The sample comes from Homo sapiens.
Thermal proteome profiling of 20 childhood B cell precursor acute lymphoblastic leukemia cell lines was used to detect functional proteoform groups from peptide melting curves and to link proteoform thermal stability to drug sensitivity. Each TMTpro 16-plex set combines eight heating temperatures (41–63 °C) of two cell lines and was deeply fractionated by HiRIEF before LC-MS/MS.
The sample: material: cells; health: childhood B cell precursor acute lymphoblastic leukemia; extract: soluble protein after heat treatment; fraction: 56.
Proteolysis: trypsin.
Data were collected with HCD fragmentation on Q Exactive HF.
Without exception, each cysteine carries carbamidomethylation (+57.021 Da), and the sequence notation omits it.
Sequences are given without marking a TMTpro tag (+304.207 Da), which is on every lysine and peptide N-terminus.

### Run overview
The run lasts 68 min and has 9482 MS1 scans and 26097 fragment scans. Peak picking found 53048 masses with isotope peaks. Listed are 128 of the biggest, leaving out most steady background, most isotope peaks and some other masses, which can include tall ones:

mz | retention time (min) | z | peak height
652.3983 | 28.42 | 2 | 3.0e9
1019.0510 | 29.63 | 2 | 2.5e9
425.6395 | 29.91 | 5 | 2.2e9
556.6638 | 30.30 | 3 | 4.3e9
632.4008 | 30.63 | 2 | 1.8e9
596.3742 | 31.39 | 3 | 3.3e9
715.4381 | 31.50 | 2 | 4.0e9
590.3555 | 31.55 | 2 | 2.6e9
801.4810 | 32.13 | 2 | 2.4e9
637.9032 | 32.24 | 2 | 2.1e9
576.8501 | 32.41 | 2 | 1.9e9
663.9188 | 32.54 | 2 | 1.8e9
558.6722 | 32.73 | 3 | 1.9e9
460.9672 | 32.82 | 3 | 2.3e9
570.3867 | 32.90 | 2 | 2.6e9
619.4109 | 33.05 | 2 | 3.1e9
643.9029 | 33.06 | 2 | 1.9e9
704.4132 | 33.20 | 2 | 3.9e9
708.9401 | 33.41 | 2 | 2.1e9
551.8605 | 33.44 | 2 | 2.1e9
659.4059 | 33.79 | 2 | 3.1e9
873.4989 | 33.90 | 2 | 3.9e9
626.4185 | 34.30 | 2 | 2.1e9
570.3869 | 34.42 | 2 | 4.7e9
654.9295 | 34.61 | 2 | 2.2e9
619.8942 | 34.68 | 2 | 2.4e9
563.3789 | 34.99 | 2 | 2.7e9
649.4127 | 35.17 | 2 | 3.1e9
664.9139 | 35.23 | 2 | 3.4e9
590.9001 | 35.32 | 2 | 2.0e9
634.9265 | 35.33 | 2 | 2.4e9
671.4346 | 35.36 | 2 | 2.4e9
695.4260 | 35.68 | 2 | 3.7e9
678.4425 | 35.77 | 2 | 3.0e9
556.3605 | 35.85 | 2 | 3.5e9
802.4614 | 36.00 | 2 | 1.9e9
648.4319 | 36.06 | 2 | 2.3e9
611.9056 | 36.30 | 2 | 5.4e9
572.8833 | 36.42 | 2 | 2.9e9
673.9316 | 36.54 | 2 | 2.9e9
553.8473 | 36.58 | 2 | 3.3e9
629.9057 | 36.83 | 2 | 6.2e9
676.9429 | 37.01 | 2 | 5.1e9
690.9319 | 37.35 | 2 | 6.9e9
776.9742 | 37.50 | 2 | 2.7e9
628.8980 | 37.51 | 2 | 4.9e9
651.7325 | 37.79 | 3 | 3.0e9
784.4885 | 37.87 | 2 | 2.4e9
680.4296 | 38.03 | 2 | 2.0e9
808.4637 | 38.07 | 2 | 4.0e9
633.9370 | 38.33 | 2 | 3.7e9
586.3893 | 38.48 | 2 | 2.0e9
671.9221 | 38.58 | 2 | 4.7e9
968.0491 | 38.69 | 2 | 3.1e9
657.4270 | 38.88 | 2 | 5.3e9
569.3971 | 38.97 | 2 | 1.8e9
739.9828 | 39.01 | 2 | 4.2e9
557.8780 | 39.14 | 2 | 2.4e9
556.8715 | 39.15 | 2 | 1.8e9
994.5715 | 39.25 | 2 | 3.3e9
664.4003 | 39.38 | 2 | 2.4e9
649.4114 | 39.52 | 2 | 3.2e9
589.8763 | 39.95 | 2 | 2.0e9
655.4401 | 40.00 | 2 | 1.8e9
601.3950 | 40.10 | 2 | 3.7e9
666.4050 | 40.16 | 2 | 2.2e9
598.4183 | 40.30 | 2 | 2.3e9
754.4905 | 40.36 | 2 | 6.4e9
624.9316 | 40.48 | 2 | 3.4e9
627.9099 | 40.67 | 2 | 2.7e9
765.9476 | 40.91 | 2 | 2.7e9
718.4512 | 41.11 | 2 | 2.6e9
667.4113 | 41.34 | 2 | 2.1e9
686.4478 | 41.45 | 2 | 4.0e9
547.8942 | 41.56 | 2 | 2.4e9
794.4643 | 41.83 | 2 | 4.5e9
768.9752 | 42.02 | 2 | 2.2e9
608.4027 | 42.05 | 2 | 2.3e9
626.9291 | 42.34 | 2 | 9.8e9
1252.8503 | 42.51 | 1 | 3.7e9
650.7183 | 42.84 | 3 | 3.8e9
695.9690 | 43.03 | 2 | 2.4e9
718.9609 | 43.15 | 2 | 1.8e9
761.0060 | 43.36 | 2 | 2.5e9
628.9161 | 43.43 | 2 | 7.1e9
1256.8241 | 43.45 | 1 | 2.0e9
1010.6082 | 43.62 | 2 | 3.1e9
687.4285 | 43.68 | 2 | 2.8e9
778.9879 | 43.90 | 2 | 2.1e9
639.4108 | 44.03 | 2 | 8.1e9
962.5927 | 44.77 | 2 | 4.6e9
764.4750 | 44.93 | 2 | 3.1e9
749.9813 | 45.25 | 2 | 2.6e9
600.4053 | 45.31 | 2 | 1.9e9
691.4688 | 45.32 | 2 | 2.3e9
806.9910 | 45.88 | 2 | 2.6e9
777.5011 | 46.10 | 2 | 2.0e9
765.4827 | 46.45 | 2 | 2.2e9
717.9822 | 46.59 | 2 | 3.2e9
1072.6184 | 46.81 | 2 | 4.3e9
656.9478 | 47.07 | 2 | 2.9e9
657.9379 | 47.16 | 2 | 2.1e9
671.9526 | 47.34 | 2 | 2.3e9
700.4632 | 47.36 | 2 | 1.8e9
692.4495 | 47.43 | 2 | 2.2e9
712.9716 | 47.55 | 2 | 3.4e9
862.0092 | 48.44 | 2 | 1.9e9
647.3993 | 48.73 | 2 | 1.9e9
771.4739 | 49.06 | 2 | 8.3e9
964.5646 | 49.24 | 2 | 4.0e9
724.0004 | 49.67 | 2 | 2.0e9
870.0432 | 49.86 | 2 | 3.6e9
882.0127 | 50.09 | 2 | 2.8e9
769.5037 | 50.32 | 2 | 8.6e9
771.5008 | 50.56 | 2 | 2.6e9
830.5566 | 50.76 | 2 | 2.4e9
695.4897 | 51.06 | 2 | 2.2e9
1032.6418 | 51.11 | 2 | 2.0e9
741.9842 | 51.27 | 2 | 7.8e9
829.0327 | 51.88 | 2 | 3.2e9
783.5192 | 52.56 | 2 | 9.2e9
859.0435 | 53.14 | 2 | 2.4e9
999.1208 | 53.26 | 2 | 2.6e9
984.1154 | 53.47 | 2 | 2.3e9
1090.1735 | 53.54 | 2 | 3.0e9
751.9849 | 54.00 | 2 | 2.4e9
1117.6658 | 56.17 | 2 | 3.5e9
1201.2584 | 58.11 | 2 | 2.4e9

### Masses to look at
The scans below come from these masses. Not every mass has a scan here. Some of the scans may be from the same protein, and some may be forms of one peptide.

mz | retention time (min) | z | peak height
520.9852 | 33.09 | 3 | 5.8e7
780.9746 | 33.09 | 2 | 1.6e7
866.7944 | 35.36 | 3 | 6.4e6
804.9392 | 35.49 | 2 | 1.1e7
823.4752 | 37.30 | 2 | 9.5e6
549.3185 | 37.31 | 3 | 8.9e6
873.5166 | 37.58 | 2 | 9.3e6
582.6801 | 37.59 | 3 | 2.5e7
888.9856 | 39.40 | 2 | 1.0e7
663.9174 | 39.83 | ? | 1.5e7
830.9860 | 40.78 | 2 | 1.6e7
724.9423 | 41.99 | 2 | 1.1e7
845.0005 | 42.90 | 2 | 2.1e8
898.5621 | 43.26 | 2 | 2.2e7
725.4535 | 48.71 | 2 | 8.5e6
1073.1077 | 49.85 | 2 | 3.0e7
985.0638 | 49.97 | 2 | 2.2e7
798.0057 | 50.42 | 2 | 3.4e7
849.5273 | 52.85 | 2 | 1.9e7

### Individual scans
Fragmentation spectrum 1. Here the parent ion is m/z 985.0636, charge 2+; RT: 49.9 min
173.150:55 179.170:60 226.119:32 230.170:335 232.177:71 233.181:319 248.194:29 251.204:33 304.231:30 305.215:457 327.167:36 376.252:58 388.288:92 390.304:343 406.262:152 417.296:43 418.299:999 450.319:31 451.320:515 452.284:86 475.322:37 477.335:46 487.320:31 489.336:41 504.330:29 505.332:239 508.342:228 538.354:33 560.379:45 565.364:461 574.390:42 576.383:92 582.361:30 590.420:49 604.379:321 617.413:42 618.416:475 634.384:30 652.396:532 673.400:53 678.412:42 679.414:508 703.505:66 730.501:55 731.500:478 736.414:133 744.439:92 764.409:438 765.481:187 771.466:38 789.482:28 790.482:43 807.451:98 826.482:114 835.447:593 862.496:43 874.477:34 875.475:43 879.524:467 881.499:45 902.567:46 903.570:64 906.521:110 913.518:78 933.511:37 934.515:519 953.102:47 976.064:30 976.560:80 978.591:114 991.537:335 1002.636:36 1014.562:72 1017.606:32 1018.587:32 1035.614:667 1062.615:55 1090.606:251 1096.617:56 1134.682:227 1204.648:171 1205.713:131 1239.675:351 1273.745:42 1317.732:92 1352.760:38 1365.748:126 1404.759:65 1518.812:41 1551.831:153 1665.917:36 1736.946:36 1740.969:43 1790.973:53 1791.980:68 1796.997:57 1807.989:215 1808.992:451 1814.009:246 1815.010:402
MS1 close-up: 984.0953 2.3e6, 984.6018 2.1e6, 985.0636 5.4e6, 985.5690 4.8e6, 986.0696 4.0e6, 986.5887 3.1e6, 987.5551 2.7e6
Ranking:
1. LWCAVGVNLSGGK - 0.99
Source protein: C-Jun-amino-terminal kinase-interacting protein 4 (SPAG9, O60271)
Fragment annotation: cleaved tag = 305.22 | a(1) = 390.30 | b(1) = 418.30 | y(1) = 451.32 | y(2) = 508.34 | y(3) = 565.36 | a(2) = 576.38 | b(2) = 604.38 | y(4)-H2O = 634.38 | y(4) = 652.40 | a(3) = 736.41 | b(3) = 764.41 | y(5) = 765.48 | a(4) = 807.45 | b(4) = 835.45 | y(6)-NH3 = 862.50 | y(6) = 879.52 | a(5) = 906.52 | b(5) = 934.52 | precursor-H2O++ = 976.06 | precursor-NH3++ = 976.56 | y(7) = 978.59 | b(6) = 991.54 | y(8)-H2O = 1017.61 | y(8)-NH3 = 1018.59 | y(8) = 1035.61 | a(7) = 1062.62 | b(7) = 1090.61 | y(9) = 1134.68 | b(8) = 1204.65 | y(10) = 1205.71 | b(9) = 1317.73 | y(11) = 1365.75 | b(10) = 1404.76 | b(12) = 1518.81 | y(12) = 1551.83

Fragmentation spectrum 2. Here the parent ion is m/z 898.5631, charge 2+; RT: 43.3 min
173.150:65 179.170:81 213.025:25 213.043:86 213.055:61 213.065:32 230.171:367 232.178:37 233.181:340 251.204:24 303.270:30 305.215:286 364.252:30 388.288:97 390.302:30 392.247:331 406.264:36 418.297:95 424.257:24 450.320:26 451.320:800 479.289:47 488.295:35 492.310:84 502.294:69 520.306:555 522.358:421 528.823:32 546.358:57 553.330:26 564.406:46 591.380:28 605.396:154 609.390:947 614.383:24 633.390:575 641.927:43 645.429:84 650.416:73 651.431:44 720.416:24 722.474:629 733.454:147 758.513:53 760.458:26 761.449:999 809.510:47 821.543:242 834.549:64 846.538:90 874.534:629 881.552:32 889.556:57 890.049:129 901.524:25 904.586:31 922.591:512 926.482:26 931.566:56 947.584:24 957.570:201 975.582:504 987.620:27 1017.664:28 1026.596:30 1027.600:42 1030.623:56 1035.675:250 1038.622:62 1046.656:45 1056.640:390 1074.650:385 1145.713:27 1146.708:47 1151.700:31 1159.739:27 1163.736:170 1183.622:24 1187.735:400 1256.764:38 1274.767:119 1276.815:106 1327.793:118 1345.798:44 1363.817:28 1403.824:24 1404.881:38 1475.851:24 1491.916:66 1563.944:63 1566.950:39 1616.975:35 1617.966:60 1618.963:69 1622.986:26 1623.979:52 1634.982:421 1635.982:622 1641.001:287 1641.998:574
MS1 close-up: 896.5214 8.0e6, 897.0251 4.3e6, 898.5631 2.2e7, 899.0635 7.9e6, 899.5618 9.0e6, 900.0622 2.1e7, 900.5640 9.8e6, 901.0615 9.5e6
Ranking:
1. SQLQITVISAK - 0.99
Source protein: E3 ubiquitin-protein ligase Itchy homolog (ITCH, Q96J02)
Fragment annotation: cleaved tag = 305.22 | a(1) = 364.25 | b(1) = 392.25 | y(1) = 451.32 | a(2) = 492.31 | b(2)-H2O = 502.29 | b(2) = 520.31 | y(2) = 522.36 | y(3)-H2O = 591.38 | a(3) = 605.40 | y(3) = 609.39 | b(3) = 633.39 | y(4) = 722.47 | a(4) = 733.45 | b(4) = 761.45 | y(5) = 821.54 | a(5) = 846.54 | b(5) = 874.53 | precursor-H2O++ = 889.56 | precursor-NH3++ = 890.05 | y(6)-H2O = 904.59 | y(6) = 922.59 | a(6) = 947.58 | b(6)-H2O = 957.57 | b(6) = 975.58 | y(7)-H2O = 1017.66 | y(7) = 1035.68 | a(7) = 1046.66 | b(7)-H2O = 1056.64 | b(7) = 1074.65 | y(8)-H2O = 1145.71 | y(8)-NH3 = 1146.71 | a(8) = 1159.74 | y(8) = 1163.74 | b(8) = 1187.74 | b(9)-H2O = 1256.76 | b(9) = 1274.77 | y(9) = 1276.82 | b(10)-H2O = 1327.79 | b(10) = 1345.80 | y(10) = 1404.88

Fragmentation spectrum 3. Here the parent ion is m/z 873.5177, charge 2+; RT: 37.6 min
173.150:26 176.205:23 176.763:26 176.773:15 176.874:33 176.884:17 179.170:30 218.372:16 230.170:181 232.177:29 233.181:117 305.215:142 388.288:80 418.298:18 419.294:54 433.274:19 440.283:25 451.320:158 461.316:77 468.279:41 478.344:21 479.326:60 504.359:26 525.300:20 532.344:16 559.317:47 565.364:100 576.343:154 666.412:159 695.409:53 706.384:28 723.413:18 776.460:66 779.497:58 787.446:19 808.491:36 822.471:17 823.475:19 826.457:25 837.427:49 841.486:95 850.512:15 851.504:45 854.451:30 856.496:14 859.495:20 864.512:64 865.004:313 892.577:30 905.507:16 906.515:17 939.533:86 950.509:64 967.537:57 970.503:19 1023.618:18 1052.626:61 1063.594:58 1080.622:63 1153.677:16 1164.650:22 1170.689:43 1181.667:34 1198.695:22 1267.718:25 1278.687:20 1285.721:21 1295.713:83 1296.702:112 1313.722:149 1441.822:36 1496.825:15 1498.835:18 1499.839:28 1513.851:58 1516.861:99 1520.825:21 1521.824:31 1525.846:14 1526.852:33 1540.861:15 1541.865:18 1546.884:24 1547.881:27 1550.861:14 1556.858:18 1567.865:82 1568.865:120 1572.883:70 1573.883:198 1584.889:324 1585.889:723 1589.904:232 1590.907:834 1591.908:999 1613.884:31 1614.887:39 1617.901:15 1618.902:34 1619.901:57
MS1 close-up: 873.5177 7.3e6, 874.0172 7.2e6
Ranking:
1. RDFMLITNK - 0.99
Source protein: Protein Churchill (CHURC1, Q8WUH1)
Fragment annotation: cleaved tag = 305.22 | y(1) = 451.32 | b(1) = 461.32 | b(2)-NH3 = 559.32 | y(2) = 565.36 | b(2) = 576.34 | y(3) = 666.41 | b(3)-NH3 = 706.38 | b(3) = 723.41 | y(4) = 779.50 | a(4) = 826.46 | b(4)-NH3 = 837.43 | b(4) = 854.45 | precursor-H2O++ = 864.51 | precursor-NH3++ = 865.00 | y(5) = 892.58 | b(5)-NH3 = 950.51 | b(5) = 967.54 | y(6) = 1023.62 | a(6) = 1052.63 | b(6)-NH3 = 1063.59 | b(6) = 1080.62 | a(7) = 1153.68 | b(7)-NH3 = 1164.65 | y(7) = 1170.69 | b(7) = 1181.67 | a(8) = 1267.72 | b(8)-NH3 = 1278.69 | y(8) = 1285.72 | b(8) = 1295.71

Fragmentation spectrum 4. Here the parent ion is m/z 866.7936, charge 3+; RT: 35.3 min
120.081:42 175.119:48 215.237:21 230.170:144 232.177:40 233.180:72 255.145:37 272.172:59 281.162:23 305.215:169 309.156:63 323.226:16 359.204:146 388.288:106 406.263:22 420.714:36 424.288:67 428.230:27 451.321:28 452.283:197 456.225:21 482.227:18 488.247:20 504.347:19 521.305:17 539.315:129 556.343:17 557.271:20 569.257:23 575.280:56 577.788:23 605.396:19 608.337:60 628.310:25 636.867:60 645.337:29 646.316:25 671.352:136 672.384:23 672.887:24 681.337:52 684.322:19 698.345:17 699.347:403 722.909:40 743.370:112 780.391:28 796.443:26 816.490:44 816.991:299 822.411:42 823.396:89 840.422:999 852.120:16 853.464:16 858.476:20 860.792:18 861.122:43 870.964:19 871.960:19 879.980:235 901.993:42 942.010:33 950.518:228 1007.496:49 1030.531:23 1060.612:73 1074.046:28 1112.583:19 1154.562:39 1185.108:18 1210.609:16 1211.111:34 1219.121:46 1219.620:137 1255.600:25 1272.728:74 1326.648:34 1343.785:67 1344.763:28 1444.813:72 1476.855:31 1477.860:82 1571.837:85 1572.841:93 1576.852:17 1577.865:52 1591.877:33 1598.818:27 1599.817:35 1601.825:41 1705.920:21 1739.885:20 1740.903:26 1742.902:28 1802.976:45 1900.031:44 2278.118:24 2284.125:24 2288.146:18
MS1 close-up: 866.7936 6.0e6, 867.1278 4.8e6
Ranking:
1. FSCPPNFTAKPPASESPR - 0.99
Source protein: DNA-directed RNA polymerase I subunit RPA34 (POLR1G, O15446)
Fragment annotation: Imm-F = 120.08 | y(1) = 175.12 | y(2)-NH3 = 255.15 | y(2) = 272.17 | cleaved tag = 305.22 | PPN internal = 309.16 | y(3) = 359.20 | y(8)++ = 420.71 | a(1) = 424.29 | b(1) = 452.28 | PPNF internal = 456.23 | PPASE internal = 482.23 | y(4) = 488.25 | AK internal = 504.35 | b(2)-H2O = 521.31 | b(2) = 539.32 | y(5)-H2O = 557.27 | PPASES internal = 569.26 | y(5) = 575.28 | TAK internal = 605.40 | y(6)-H2O = 628.31 | y(9)++ = 636.87 | y(6) = 646.32 | a(3) = 671.35 | y(10)++ = 672.38 | y(10)++ 13C = 672.89 | b(3)-H2O = 681.34 | b(3) = 699.35 | y(11)++ = 722.91 | y(7) = 743.37 | y(12)++ = 796.44 | y(8)-H2O = 822.41 | y(8)-NH3 = 823.40 | y(8) = 840.42 | y(13)++ = 853.46 | precursor-H2O+++ = 860.79 | precursor-NH3+++ = 861.12 | b(10)++ = 879.98 | y(14)++ = 901.99 | y(15)-NH3++ = 942.01 | y(15)++ = 950.52 | b(6) = 1007.50 | y(16)++ = 1030.53 | y(17)++ = 1074.05 | b(7) = 1154.56 | y(9) = 1272.73 | b(9) = 1326.65 | y(11) = 1444.81 | y(12) = 1591.88 | y(13) = 1705.92 | y(14) = 1802.98 | y(15) = 1900.03

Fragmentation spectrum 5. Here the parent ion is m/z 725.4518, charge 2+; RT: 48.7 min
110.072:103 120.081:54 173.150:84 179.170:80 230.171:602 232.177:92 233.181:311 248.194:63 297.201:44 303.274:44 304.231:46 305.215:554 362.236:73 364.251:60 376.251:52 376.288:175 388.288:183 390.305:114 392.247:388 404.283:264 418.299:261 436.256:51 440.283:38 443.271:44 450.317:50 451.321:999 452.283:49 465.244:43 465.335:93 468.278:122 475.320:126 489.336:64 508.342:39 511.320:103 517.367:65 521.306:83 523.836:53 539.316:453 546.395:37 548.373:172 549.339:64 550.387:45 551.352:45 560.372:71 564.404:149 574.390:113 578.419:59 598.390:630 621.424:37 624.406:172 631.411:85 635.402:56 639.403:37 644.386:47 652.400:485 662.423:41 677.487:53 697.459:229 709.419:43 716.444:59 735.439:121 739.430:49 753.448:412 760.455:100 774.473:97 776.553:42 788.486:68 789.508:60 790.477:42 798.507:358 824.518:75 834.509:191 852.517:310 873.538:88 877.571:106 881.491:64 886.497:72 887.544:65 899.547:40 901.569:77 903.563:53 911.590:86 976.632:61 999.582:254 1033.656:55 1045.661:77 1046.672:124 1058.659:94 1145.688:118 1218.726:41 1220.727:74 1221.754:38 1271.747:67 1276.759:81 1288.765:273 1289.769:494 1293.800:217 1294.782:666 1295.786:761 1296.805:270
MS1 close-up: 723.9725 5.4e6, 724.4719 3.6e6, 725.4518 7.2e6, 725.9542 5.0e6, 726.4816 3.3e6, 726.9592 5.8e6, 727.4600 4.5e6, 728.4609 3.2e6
Ranking:
1. SFITVFK - 0.99
Source protein: Cullin-2 (CUL2, Q13617)
Fragment annotation: Imm-F = 120.08 | cleaved tag = 305.22 | a(1) = 364.25 | b(1) = 392.25 | y(1) = 451.32 | a(2) = 511.32 | b(2)-H2O = 521.31 | b(2) = 539.32 | y(2) = 598.39 | a(3) = 624.41 | b(3) = 652.40 | y(3) = 697.46 | precursor-H2O++ = 716.44 | b(4)-H2O = 735.44 | b(4) = 753.45 | y(4) = 798.51 | a(5) = 824.52 | b(5)-H2O = 834.51 | b(5) = 852.52 | y(5) = 911.59 | b(6) = 999.58 | y(6) = 1058.66

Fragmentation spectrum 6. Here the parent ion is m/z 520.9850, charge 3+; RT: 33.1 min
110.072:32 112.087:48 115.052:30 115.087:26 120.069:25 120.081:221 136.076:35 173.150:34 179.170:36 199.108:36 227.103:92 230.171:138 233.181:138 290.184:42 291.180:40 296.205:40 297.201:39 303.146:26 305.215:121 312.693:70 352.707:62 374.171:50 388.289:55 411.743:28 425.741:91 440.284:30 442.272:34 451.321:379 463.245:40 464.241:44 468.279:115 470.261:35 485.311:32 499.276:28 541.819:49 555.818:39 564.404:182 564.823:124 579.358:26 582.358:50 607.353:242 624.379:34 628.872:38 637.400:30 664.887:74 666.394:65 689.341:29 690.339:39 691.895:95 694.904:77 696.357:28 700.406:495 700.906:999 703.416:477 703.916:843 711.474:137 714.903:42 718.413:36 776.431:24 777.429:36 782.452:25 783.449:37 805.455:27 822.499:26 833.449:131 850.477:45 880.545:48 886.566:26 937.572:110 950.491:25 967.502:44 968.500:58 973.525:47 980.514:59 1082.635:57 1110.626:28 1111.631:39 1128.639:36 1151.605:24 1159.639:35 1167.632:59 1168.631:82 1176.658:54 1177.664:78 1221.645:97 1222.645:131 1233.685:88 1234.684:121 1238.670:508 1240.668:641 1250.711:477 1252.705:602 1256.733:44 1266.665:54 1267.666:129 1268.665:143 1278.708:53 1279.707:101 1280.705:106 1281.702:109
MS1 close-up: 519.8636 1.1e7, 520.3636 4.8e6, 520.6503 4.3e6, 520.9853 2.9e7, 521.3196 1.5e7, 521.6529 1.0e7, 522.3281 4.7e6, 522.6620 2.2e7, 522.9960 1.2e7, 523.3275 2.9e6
Ranking:
1. YRPEFLK - 0.98
Source protein: Sedoheptulokinase (SHPK, Q9UHJ6)
Fragment annotation: Imm-R-NH3 = 112.09 | Imm-F = 120.08 | Imm-Y = 136.08 | cleaved tag = 305.22 | b(2)++ = 312.69 | b(3)-NH3++ = 352.71 | PEF internal = 374.17 | b(4)++ = 425.74 | a(1) = 440.28 | y(1) = 451.32 | b(1) = 468.28 | b(5)++ = 499.28 | b(6)++ = 555.82 | y(2) = 564.40 | b(2)-NH3 = 607.35 | b(2) = 624.38 | b(3)-H2O = 703.42 | y(3) = 711.47 | y(4)-H2O = 822.50 | b(4)-NH3 = 833.45 | b(4) = 850.48 | y(5) = 937.57 | b(5)-NH3 = 980.51 | a(6) = 1082.64 | b(6) = 1110.63

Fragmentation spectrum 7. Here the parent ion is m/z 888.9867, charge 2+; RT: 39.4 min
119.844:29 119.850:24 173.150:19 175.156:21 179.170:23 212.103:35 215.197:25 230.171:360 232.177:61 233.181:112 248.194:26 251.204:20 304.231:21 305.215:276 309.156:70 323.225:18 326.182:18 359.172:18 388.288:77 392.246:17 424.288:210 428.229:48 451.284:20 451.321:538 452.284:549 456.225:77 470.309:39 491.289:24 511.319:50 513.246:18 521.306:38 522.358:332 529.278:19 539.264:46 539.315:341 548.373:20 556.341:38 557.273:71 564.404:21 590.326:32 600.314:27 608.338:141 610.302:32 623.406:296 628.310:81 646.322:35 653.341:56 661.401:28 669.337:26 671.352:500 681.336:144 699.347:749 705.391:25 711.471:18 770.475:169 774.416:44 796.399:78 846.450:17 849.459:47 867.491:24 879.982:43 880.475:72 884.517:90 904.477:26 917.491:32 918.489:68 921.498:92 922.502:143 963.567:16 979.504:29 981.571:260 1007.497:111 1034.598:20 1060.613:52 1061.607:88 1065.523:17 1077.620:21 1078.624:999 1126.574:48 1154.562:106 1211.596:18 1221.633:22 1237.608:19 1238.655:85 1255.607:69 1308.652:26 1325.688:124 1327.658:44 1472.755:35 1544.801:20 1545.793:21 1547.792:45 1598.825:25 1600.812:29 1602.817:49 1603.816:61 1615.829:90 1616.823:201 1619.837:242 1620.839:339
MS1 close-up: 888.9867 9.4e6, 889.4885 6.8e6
Relative to scan 4, the neutral mass is about 821.40 Da lighter. The peaks in common include that scan's b(1), b(2), b(3), b(6) and b(7). Moved by the same mass: scan 4's y(9) to 451.32 (y(1) here), y(11) to 623.41 (y(3) here), y(12) to 770.48 (y(4) here), y(13) to 884.52 (y(5) here), y(14) to 981.57 (y(6) here).
Ranking:
1. FSCPPNFTAK - 0.99
Source protein: DNA-directed RNA polymerase I subunit RPA34 (POLR1G, O15446)
Fragment annotation: PN internal = 212.10 | cleaved tag = 305.22 | PPN internal = 309.16 | PNF internal = 359.17 | a(1) = 424.29 | y(1) = 451.32 | b(1) = 452.28 | PPNF internal = 456.23 | y(6)++ = 491.29 | a(2) = 511.32 | b(2)-H2O = 521.31 | y(2) = 522.36 | b(2) = 539.32 | PPNFT internal = 557.27 | y(3) = 623.41 | PPNFTA internal = 628.31 | a(3) = 671.35 | b(3)-H2O = 681.34 | b(3) = 699.35 | y(4) = 770.48 | b(4) = 796.40 | y(5)-NH3 = 867.49 | precursor-H2O++ = 879.98 | precursor-NH3++ = 880.48 | y(5) = 884.52 | y(6)-H2O = 963.57 | a(6) = 979.50 | y(6) = 981.57 | b(6) = 1007.50 | y(7)-H2O = 1060.61 | y(7) = 1078.62 | a(7) = 1126.57 | b(7) = 1154.56 | y(8)-NH3 = 1221.63 | b(8)-H2O = 1237.61 | y(8) = 1238.66 | b(8) = 1255.61 | y(9) = 1325.69

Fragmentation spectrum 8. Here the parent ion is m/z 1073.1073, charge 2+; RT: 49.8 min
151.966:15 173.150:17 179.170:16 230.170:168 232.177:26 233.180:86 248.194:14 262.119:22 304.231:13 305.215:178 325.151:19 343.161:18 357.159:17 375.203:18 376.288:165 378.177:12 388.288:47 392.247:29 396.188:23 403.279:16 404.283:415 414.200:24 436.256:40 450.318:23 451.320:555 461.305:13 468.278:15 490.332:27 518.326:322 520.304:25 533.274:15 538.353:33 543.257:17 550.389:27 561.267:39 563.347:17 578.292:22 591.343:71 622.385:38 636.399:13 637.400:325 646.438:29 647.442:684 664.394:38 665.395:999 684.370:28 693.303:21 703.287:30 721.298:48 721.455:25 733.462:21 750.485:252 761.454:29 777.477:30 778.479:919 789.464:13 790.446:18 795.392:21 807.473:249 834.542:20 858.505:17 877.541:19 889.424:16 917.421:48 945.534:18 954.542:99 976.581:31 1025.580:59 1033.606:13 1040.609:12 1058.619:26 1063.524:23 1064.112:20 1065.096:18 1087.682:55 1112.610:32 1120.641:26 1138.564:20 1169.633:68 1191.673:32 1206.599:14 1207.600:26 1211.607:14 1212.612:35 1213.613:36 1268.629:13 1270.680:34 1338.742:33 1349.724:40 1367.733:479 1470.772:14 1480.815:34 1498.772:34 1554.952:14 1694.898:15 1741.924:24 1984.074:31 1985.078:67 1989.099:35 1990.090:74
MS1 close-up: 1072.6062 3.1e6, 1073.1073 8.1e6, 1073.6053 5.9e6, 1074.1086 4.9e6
Ranking:
1. VNFIPTGSAFCPVK - 0.99
Source protein: Glucocorticoid-induced transcript 1 protein (GLCCI1, Q86VQ1)
Fragment annotation: NF internal = 262.12 | cleaved tag = 305.22 | PTGS internal = 343.16 | CPV internal = 357.16 | NFI internal = 375.20 | a(1) = 376.29 | b(1) = 404.28 | PTGSA internal = 414.20 | y(1) = 451.32 | a(2) = 490.33 | b(2) = 518.33 | y(2) = 550.39 | PTGSAF internal = 561.27 | a(3) = 637.40 | y(3) = 647.44 | b(3) = 665.40 | y(10)++ = 684.37 | a(4) = 750.49 | b(4)-NH3 = 761.45 | b(4) = 778.48 | y(4)-H2O = 789.46 | y(4)-NH3 = 790.45 | y(4) = 807.47 | b(5)-NH3 = 858.51 | y(5) = 954.54 | b(6) = 976.58 | y(6) = 1025.58 | b(7) = 1033.61 | y(7) = 1112.61 | b(8) = 1120.64 | y(8) = 1169.63 | b(9) = 1191.67 | y(9) = 1270.68 | b(10) = 1338.74 | y(10)-H2O = 1349.72 | y(10) = 1367.73 | a(11) = 1470.77 | y(11) = 1480.82 | b(11) = 1498.77 | b(13) = 1694.90 | y(13) = 1741.92
Likely also present: SQAPGISLPGVLVGNK [z=2] - b(2) = 520.30 | b(3) = 591.34 | y(3) = 622.39 | y(4) = 721.46 | y(5) = 834.54 | b(7) = 945.53 | b(8) = 1058.62 | y(8) = 1087.68 | y(13) = 1554.95

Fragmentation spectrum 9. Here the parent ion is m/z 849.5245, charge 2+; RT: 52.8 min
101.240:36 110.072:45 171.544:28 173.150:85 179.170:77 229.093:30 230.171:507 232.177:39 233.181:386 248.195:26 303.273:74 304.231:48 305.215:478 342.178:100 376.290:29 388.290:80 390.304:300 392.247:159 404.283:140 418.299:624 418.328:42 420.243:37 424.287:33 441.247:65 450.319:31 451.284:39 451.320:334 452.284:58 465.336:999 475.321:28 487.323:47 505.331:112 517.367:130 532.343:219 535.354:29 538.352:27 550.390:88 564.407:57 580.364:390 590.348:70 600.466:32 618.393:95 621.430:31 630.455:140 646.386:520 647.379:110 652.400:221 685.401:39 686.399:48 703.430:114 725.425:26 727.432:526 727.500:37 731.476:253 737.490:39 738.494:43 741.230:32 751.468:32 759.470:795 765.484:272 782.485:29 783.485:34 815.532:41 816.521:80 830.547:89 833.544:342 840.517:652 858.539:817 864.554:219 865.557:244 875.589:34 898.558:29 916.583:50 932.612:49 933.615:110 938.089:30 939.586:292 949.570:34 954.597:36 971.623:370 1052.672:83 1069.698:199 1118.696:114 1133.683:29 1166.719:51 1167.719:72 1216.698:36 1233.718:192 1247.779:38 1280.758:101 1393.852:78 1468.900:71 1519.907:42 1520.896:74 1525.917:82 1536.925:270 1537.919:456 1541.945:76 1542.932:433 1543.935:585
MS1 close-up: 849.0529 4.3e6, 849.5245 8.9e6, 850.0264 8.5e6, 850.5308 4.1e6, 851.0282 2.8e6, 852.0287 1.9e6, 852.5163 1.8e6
Ranking: unassigned

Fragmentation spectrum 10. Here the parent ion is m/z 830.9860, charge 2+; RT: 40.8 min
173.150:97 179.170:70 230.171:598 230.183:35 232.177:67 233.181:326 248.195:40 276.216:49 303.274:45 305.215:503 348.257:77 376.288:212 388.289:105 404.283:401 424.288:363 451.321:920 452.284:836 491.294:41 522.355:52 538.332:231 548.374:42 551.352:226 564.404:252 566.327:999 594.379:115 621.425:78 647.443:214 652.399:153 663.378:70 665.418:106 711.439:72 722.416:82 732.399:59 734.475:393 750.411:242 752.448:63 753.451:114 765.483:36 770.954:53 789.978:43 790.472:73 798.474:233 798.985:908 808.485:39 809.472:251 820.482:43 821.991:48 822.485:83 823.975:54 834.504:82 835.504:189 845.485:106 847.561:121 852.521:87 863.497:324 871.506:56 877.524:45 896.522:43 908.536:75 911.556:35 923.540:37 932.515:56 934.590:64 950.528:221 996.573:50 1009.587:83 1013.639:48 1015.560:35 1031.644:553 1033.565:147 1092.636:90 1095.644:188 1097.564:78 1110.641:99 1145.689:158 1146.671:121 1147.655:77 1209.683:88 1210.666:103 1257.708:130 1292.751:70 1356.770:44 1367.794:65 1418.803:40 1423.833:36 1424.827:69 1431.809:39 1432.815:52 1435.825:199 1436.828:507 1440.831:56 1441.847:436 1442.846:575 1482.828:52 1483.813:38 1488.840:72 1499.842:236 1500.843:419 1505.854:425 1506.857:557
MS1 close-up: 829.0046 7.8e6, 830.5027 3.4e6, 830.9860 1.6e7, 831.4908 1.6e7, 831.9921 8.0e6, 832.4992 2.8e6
Ranking:
1. FNPSISM(ox)IK - 0.99
Source protein: Cullin-2 (CUL2, Q13617)
Fragment annotation: cleaved tag = 305.22 | a(1) = 424.29 | y(1) = 451.32 | b(1) = 452.28 | a(2) = 538.33 | y(2) = 564.40 | b(2) = 566.33 | y(3)-CH4SO = 647.44 | b(3) = 663.38 | y(3) = 711.44 | a(4) = 722.42 | b(4)-H2O = 732.40 | y(4)-CH4SO = 734.48 | b(4) = 750.41 | y(4) = 798.47 | precursor-CH4SO++ = 798.99 | a(5) = 835.50 | b(5)-H2O = 845.49 | y(5)-CH4SO = 847.56 | b(5) = 863.50 | y(5) = 911.56 | b(6)-H2O = 932.52 | y(6)-CH4SO = 934.59 | b(6) = 950.53 | y(7)-CH4SO = 1031.64 | b(7)-CH4SO = 1033.57 | y(7) = 1095.64 | b(7) = 1097.56 | y(8)-CH4SO = 1145.69 | y(8) = 1209.68

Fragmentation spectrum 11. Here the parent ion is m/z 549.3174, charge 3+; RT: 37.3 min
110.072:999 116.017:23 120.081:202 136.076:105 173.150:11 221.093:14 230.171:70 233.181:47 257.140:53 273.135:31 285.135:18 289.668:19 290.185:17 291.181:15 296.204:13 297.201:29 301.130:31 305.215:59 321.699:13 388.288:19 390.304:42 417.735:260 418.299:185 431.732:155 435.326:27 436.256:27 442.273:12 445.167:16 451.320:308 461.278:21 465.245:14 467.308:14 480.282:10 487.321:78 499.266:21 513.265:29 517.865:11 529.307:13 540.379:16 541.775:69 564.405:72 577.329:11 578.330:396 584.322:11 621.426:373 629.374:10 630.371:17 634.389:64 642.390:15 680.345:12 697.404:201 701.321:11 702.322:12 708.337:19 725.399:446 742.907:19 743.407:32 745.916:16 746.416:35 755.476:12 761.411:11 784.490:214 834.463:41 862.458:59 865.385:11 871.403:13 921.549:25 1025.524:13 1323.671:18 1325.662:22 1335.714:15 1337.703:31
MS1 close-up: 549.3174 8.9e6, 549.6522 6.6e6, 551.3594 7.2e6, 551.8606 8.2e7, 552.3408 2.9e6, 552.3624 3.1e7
Ranking:
1. LCFHYGIK - 0.99
Source protein: Ubiquitin-like modifier-activating enzyme 7 (UBA7, P41226)
Fragment annotation: Imm-H = 110.07 | Imm-F = 120.08 | Imm-Y = 136.08 | YG internal = 221.09 | FH-CO internal = 257.14 | HY-CO internal = 273.14 | FH internal = 285.14 | HY internal = 301.13 | cleaved tag = 305.22 | a(1) = 390.30 | b(1) = 418.30 | b(4)++ = 431.73 | CFH internal = 445.17 | y(1) = 451.32 | y(5)++ = 461.28 | b(5)++ = 513.27 | b(6)++ = 541.78 | y(2) = 564.41 | b(2) = 578.33 | y(3) = 621.43 | a(3) = 697.40 | b(3) = 725.40 | y(4) = 784.49 | a(4) = 834.46 | b(4) = 862.46 | y(5) = 921.55 | b(5) = 1025.52

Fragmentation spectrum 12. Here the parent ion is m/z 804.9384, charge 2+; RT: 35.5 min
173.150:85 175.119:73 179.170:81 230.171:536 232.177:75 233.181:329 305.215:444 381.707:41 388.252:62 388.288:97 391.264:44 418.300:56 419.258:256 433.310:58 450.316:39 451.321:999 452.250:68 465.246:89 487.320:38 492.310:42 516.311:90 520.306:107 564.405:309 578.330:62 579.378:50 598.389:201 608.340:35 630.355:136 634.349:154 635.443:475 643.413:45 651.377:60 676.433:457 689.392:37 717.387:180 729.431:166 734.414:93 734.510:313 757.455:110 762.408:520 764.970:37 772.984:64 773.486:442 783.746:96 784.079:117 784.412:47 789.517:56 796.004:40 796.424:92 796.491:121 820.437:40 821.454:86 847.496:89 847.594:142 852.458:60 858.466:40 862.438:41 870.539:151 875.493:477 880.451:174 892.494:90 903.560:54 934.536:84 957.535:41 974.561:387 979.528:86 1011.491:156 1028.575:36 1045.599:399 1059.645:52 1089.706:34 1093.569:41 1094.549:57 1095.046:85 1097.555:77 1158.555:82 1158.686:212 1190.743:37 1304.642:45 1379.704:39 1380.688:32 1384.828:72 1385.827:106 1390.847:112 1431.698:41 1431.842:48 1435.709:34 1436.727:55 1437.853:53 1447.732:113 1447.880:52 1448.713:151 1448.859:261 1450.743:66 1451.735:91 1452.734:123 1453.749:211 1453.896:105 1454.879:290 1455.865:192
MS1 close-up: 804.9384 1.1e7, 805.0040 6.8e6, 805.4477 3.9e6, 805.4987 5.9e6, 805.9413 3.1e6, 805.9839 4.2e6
Ranking:
1. PNNSYMFK - 0.99
Source protein: Glucocorticoid-induced transcript 1 protein (GLCCI1, Q86VQ1) (or a close relative)
Fragment annotation: cleaved tag = 305.22 | y(1)-H2O = 433.31 | y(1) = 451.32 | b(2) = 516.31 | y(2) = 598.39 | b(3) = 630.36 | a(4) = 689.39 | b(4) = 717.39 | y(3) = 729.43 | precursor-NH3++ = 796.42 | a(5) = 852.46 | b(5)-H2O = 862.44 | b(5) = 880.45 | y(4) = 892.49 | y(5) = 979.53 | b(6) = 1011.49 | y(6) = 1093.57 | b(7) = 1158.56

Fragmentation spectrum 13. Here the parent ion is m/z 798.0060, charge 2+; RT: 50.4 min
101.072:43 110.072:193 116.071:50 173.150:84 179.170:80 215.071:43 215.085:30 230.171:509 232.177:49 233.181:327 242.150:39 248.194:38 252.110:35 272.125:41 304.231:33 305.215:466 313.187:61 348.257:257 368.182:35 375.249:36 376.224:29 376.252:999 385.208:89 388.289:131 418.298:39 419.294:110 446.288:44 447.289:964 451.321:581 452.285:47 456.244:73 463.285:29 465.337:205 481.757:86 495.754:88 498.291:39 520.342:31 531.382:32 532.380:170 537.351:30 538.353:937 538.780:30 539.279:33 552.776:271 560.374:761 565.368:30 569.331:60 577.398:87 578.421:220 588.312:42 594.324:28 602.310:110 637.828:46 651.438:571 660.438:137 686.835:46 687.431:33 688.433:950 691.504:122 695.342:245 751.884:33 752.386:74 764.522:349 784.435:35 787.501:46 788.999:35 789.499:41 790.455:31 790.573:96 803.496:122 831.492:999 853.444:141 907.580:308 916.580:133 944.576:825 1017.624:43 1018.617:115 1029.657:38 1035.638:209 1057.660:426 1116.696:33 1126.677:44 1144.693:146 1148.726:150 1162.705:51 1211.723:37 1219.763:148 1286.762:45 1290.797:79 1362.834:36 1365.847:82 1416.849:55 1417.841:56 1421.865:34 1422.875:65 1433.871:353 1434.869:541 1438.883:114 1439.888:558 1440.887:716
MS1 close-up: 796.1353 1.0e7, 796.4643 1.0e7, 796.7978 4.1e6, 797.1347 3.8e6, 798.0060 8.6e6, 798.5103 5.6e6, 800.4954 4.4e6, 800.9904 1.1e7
Ranking:
1. AALQE(me)LLSK - 0.90
Source protein: Small ribosomal subunit protein eS25 (RPS25, P62851)
Fragment annotation: Imm-Q = 101.07 | LQ internal = 242.15 | QE(me) internal = 272.13 | cleaved tag = 305.22 | ALQ internal = 313.19 | a(1) = 348.26 | b(1) = 376.25 | LQE(me) internal = 385.21 | a(2) = 419.29 | b(2) = 447.29 | y(1) = 451.32 | ALQE(me) internal = 456.24 | LQE(me)L internal = 498.29 | y(2)-H2O = 520.34 | a(3) = 532.38 | y(2) = 538.35 | b(3) = 560.37 | y(3) = 651.44 | a(4) = 660.44 | b(4) = 688.43 | y(4) = 764.52 | precursor-H2O++ = 789.00 | precursor-NH3++ = 789.50 | a(5) = 803.50 | b(5) = 831.49 | y(5) = 907.58 | a(6) = 916.58 | b(6) = 944.58 | y(6)-H2O = 1017.62 | y(6)-NH3 = 1018.62 | y(6) = 1035.64 | b(7) = 1057.66 | a(8) = 1116.70 | b(8)-H2O = 1126.68 | b(8) = 1144.69 | y(7) = 1148.73 | y(8) = 1219.76

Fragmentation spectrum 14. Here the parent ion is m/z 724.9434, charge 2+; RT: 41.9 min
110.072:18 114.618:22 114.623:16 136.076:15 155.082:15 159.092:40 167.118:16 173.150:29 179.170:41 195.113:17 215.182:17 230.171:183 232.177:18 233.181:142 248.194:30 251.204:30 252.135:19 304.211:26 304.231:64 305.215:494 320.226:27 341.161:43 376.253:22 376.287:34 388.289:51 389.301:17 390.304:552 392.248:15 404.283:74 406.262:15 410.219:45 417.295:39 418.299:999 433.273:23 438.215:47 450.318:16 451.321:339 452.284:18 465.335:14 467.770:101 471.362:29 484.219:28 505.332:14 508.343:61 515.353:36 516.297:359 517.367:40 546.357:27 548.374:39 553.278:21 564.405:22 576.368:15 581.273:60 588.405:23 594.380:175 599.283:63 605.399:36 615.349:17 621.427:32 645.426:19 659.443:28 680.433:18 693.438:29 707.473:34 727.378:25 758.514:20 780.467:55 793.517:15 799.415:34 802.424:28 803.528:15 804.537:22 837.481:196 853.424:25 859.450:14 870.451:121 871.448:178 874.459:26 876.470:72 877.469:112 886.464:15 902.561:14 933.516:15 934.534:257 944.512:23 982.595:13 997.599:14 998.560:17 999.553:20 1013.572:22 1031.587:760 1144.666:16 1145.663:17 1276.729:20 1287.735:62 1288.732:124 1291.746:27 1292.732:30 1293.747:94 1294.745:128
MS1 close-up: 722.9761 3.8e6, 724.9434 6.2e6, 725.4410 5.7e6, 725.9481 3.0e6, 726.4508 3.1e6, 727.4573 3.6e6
Ranking:
1. LPPGWE(me)K - 0.90
Source protein: E3 ubiquitin-protein ligase Itchy homolog (ITCH, Q96J02) (or a close relative)
Fragment annotation: PG internal = 155.08 | Imm-W = 159.09 | PP-CO internal = 167.12 | PP internal = 195.11 | PPG internal = 252.14 | cleaved tag = 305.22 | PGW internal = 341.16 | a(1) = 390.30 | b(1) = 418.30 | PPGW internal = 438.22 | y(1) = 451.32 | y(5)++ = 467.77 | PGWE(me) internal = 484.22 | b(2) = 515.35 | y(6)++ = 516.30 | y(2)-H2O = 576.37 | PPGWE(me) internal = 581.27 | y(2) = 594.38 | y(4) = 837.48 | y(5) = 934.53 | b(6) = 998.56 | y(6)-H2O = 1013.57 | y(6) = 1031.59

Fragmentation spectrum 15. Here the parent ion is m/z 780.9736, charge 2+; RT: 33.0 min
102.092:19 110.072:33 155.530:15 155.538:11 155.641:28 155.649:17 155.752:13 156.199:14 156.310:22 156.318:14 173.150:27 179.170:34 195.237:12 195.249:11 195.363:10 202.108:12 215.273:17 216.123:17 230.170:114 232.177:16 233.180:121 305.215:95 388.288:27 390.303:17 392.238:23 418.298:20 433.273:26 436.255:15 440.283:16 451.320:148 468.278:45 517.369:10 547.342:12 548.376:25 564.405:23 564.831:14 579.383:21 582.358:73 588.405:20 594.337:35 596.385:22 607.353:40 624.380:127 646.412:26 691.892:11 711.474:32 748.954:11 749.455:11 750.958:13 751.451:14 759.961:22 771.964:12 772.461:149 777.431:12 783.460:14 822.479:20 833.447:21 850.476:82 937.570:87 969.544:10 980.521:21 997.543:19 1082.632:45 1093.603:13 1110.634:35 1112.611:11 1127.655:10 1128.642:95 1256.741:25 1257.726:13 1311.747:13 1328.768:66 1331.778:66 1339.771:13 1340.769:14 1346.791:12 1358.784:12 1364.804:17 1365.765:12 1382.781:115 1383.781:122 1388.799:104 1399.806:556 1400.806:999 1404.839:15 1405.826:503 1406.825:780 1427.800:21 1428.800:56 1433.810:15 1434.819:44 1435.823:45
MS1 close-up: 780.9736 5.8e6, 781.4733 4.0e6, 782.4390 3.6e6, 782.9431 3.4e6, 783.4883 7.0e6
Same neutral mass as scan 6, in a different charge state and at about the same time. The peaks in common include that scan's b(1), b(2), b(4), b(6), y(1), y(2), y(3) and y(5).
Ranking:
1. YRPEFLK - 0.90
Source protein: Sedoheptulokinase (SHPK, Q9UHJ6)
Fragment annotation: cleaved tag = 305.22 | a(1) = 440.28 | y(1) = 451.32 | b(1) = 468.28 | y(6)++ = 547.34 | y(2) = 564.41 | a(2) = 596.39 | b(2)-NH3 = 607.35 | b(2) = 624.38 | y(3) = 711.47 | precursor-H2O++ = 771.96 | precursor-NH3++ = 772.46 | a(4) = 822.48 | b(4)-NH3 = 833.45 | b(4) = 850.48 | y(5) = 937.57 | a(5) = 969.54 | b(5)-NH3 = 980.52 | b(5) = 997.54 | a(6) = 1082.63 | b(6)-NH3 = 1093.60 | b(6) = 1110.63

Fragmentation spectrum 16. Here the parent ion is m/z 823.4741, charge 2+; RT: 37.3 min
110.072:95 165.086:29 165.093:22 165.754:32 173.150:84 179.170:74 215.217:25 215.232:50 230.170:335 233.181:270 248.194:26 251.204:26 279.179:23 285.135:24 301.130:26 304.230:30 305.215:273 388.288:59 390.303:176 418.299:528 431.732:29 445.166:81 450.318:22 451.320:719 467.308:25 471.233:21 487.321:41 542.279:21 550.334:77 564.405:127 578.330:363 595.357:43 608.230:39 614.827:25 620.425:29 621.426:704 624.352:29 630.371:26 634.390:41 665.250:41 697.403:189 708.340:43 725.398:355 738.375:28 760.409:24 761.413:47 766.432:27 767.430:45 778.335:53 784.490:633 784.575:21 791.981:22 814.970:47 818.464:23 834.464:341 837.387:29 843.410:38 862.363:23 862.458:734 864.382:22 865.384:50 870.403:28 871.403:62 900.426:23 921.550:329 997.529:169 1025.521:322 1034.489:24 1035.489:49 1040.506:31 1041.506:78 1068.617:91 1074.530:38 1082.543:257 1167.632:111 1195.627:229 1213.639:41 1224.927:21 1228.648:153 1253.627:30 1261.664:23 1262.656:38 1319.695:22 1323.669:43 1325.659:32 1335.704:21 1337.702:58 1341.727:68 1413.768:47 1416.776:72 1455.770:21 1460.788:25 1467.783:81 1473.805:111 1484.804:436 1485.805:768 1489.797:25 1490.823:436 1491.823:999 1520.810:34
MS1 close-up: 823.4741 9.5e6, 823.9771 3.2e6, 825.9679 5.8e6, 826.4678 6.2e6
The same neutral mass as scan 11, at another charge and at about the same time. Recurring here: scan 11's b(4), b(4)++, b(5), y(1), y(2), y(3), y(4) and y(5).
Ranking:
1. LCFHYGIK - 0.99
Source protein: Ubiquitin-like modifier-activating enzyme 7 (UBA7, P41226)
Fragment annotation: Imm-H = 110.07 | FH internal = 285.14 | HY internal = 301.13 | cleaved tag = 305.22 | a(1) = 390.30 | b(1) = 418.30 | b(4)++ = 431.73 | CFH internal = 445.17 | y(1) = 451.32 | HYGI internal = 471.23 | a(2) = 550.33 | y(2) = 564.41 | b(2) = 578.33 | CFHY internal = 608.23 | y(7)++ = 614.83 | y(3) = 621.43 | a(3) = 697.40 | b(3) = 725.40 | y(4) = 784.49 | a(4) = 834.46 | b(4) = 862.46 | y(5) = 921.55 | a(5) = 997.53 | b(5) = 1025.52 | y(6) = 1068.62 | b(6) = 1082.54 | a(7) = 1167.63 | b(7) = 1195.63 | y(7) = 1228.65

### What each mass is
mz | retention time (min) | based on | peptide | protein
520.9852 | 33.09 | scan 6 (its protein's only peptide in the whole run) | YRPEFLK | SHPK (rests on one peptide)
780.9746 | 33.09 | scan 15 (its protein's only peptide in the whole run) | YRPEFLK | SHPK (rests on one peptide)
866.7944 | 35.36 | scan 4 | FSCPPNFTAKPPASESPR | POLR1G
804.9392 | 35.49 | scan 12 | PNNSYMFK | GLCCI1 (or a close relative)
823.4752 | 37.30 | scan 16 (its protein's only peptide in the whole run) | LCFHYGIK | UBA7 (rests on one peptide)
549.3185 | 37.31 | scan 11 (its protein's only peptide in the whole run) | LCFHYGIK | UBA7 (rests on one peptide)
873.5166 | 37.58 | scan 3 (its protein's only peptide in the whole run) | RDFMLITNK | CHURC1 (rests on one peptide)
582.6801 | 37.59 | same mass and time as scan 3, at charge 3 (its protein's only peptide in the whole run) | RDFMLITNK | CHURC1 (rests on one peptide)
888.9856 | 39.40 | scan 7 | FSCPPNFTAK | POLR1G
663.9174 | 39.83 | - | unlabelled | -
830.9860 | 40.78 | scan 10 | FNPSISM(ox)IK | CUL2
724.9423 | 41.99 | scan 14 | LPPGWE(me)K | ITCH (or a close relative)
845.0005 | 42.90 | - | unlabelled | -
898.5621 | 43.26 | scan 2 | SQLQITVISAK | ITCH
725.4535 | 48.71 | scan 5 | SFITVFK | CUL2
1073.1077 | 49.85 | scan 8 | VNFIPTGSAFCPVK | GLCCI1
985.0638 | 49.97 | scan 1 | LWCAVGVNLSGGK | SPAG9
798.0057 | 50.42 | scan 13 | AALQE(me)LLSK | RPS25
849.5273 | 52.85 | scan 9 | unlabelled | -

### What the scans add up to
- Scans 2 and 14: 2 peptides of E3 ubiquitin-protein ligase Itchy homolog (ITCH, Q96J02). These scans cover residues 18-28 and 440-446 of its 903 residues. 1 of the peptides could also come from a close relative.
- Scans 4 and 7: 2 peptides of DNA-directed RNA polymerase I subunit RPA34 (POLR1G, O15446). These scans cover residues 12-29 of its 510 residues.
- Scans 5 and 10: 2 peptides of Cullin-2 (CUL2, Q13617). These scans cover residues 417-423 and 711-719 of its 745 residues.
- Scans 8 and 12: 2 peptides of Glucocorticoid-induced transcript 1 protein (GLCCI1, Q86VQ1). These scans cover residues 409-416 and 451-464 of its 547 residues. 1 of the peptides could also come from a close relative.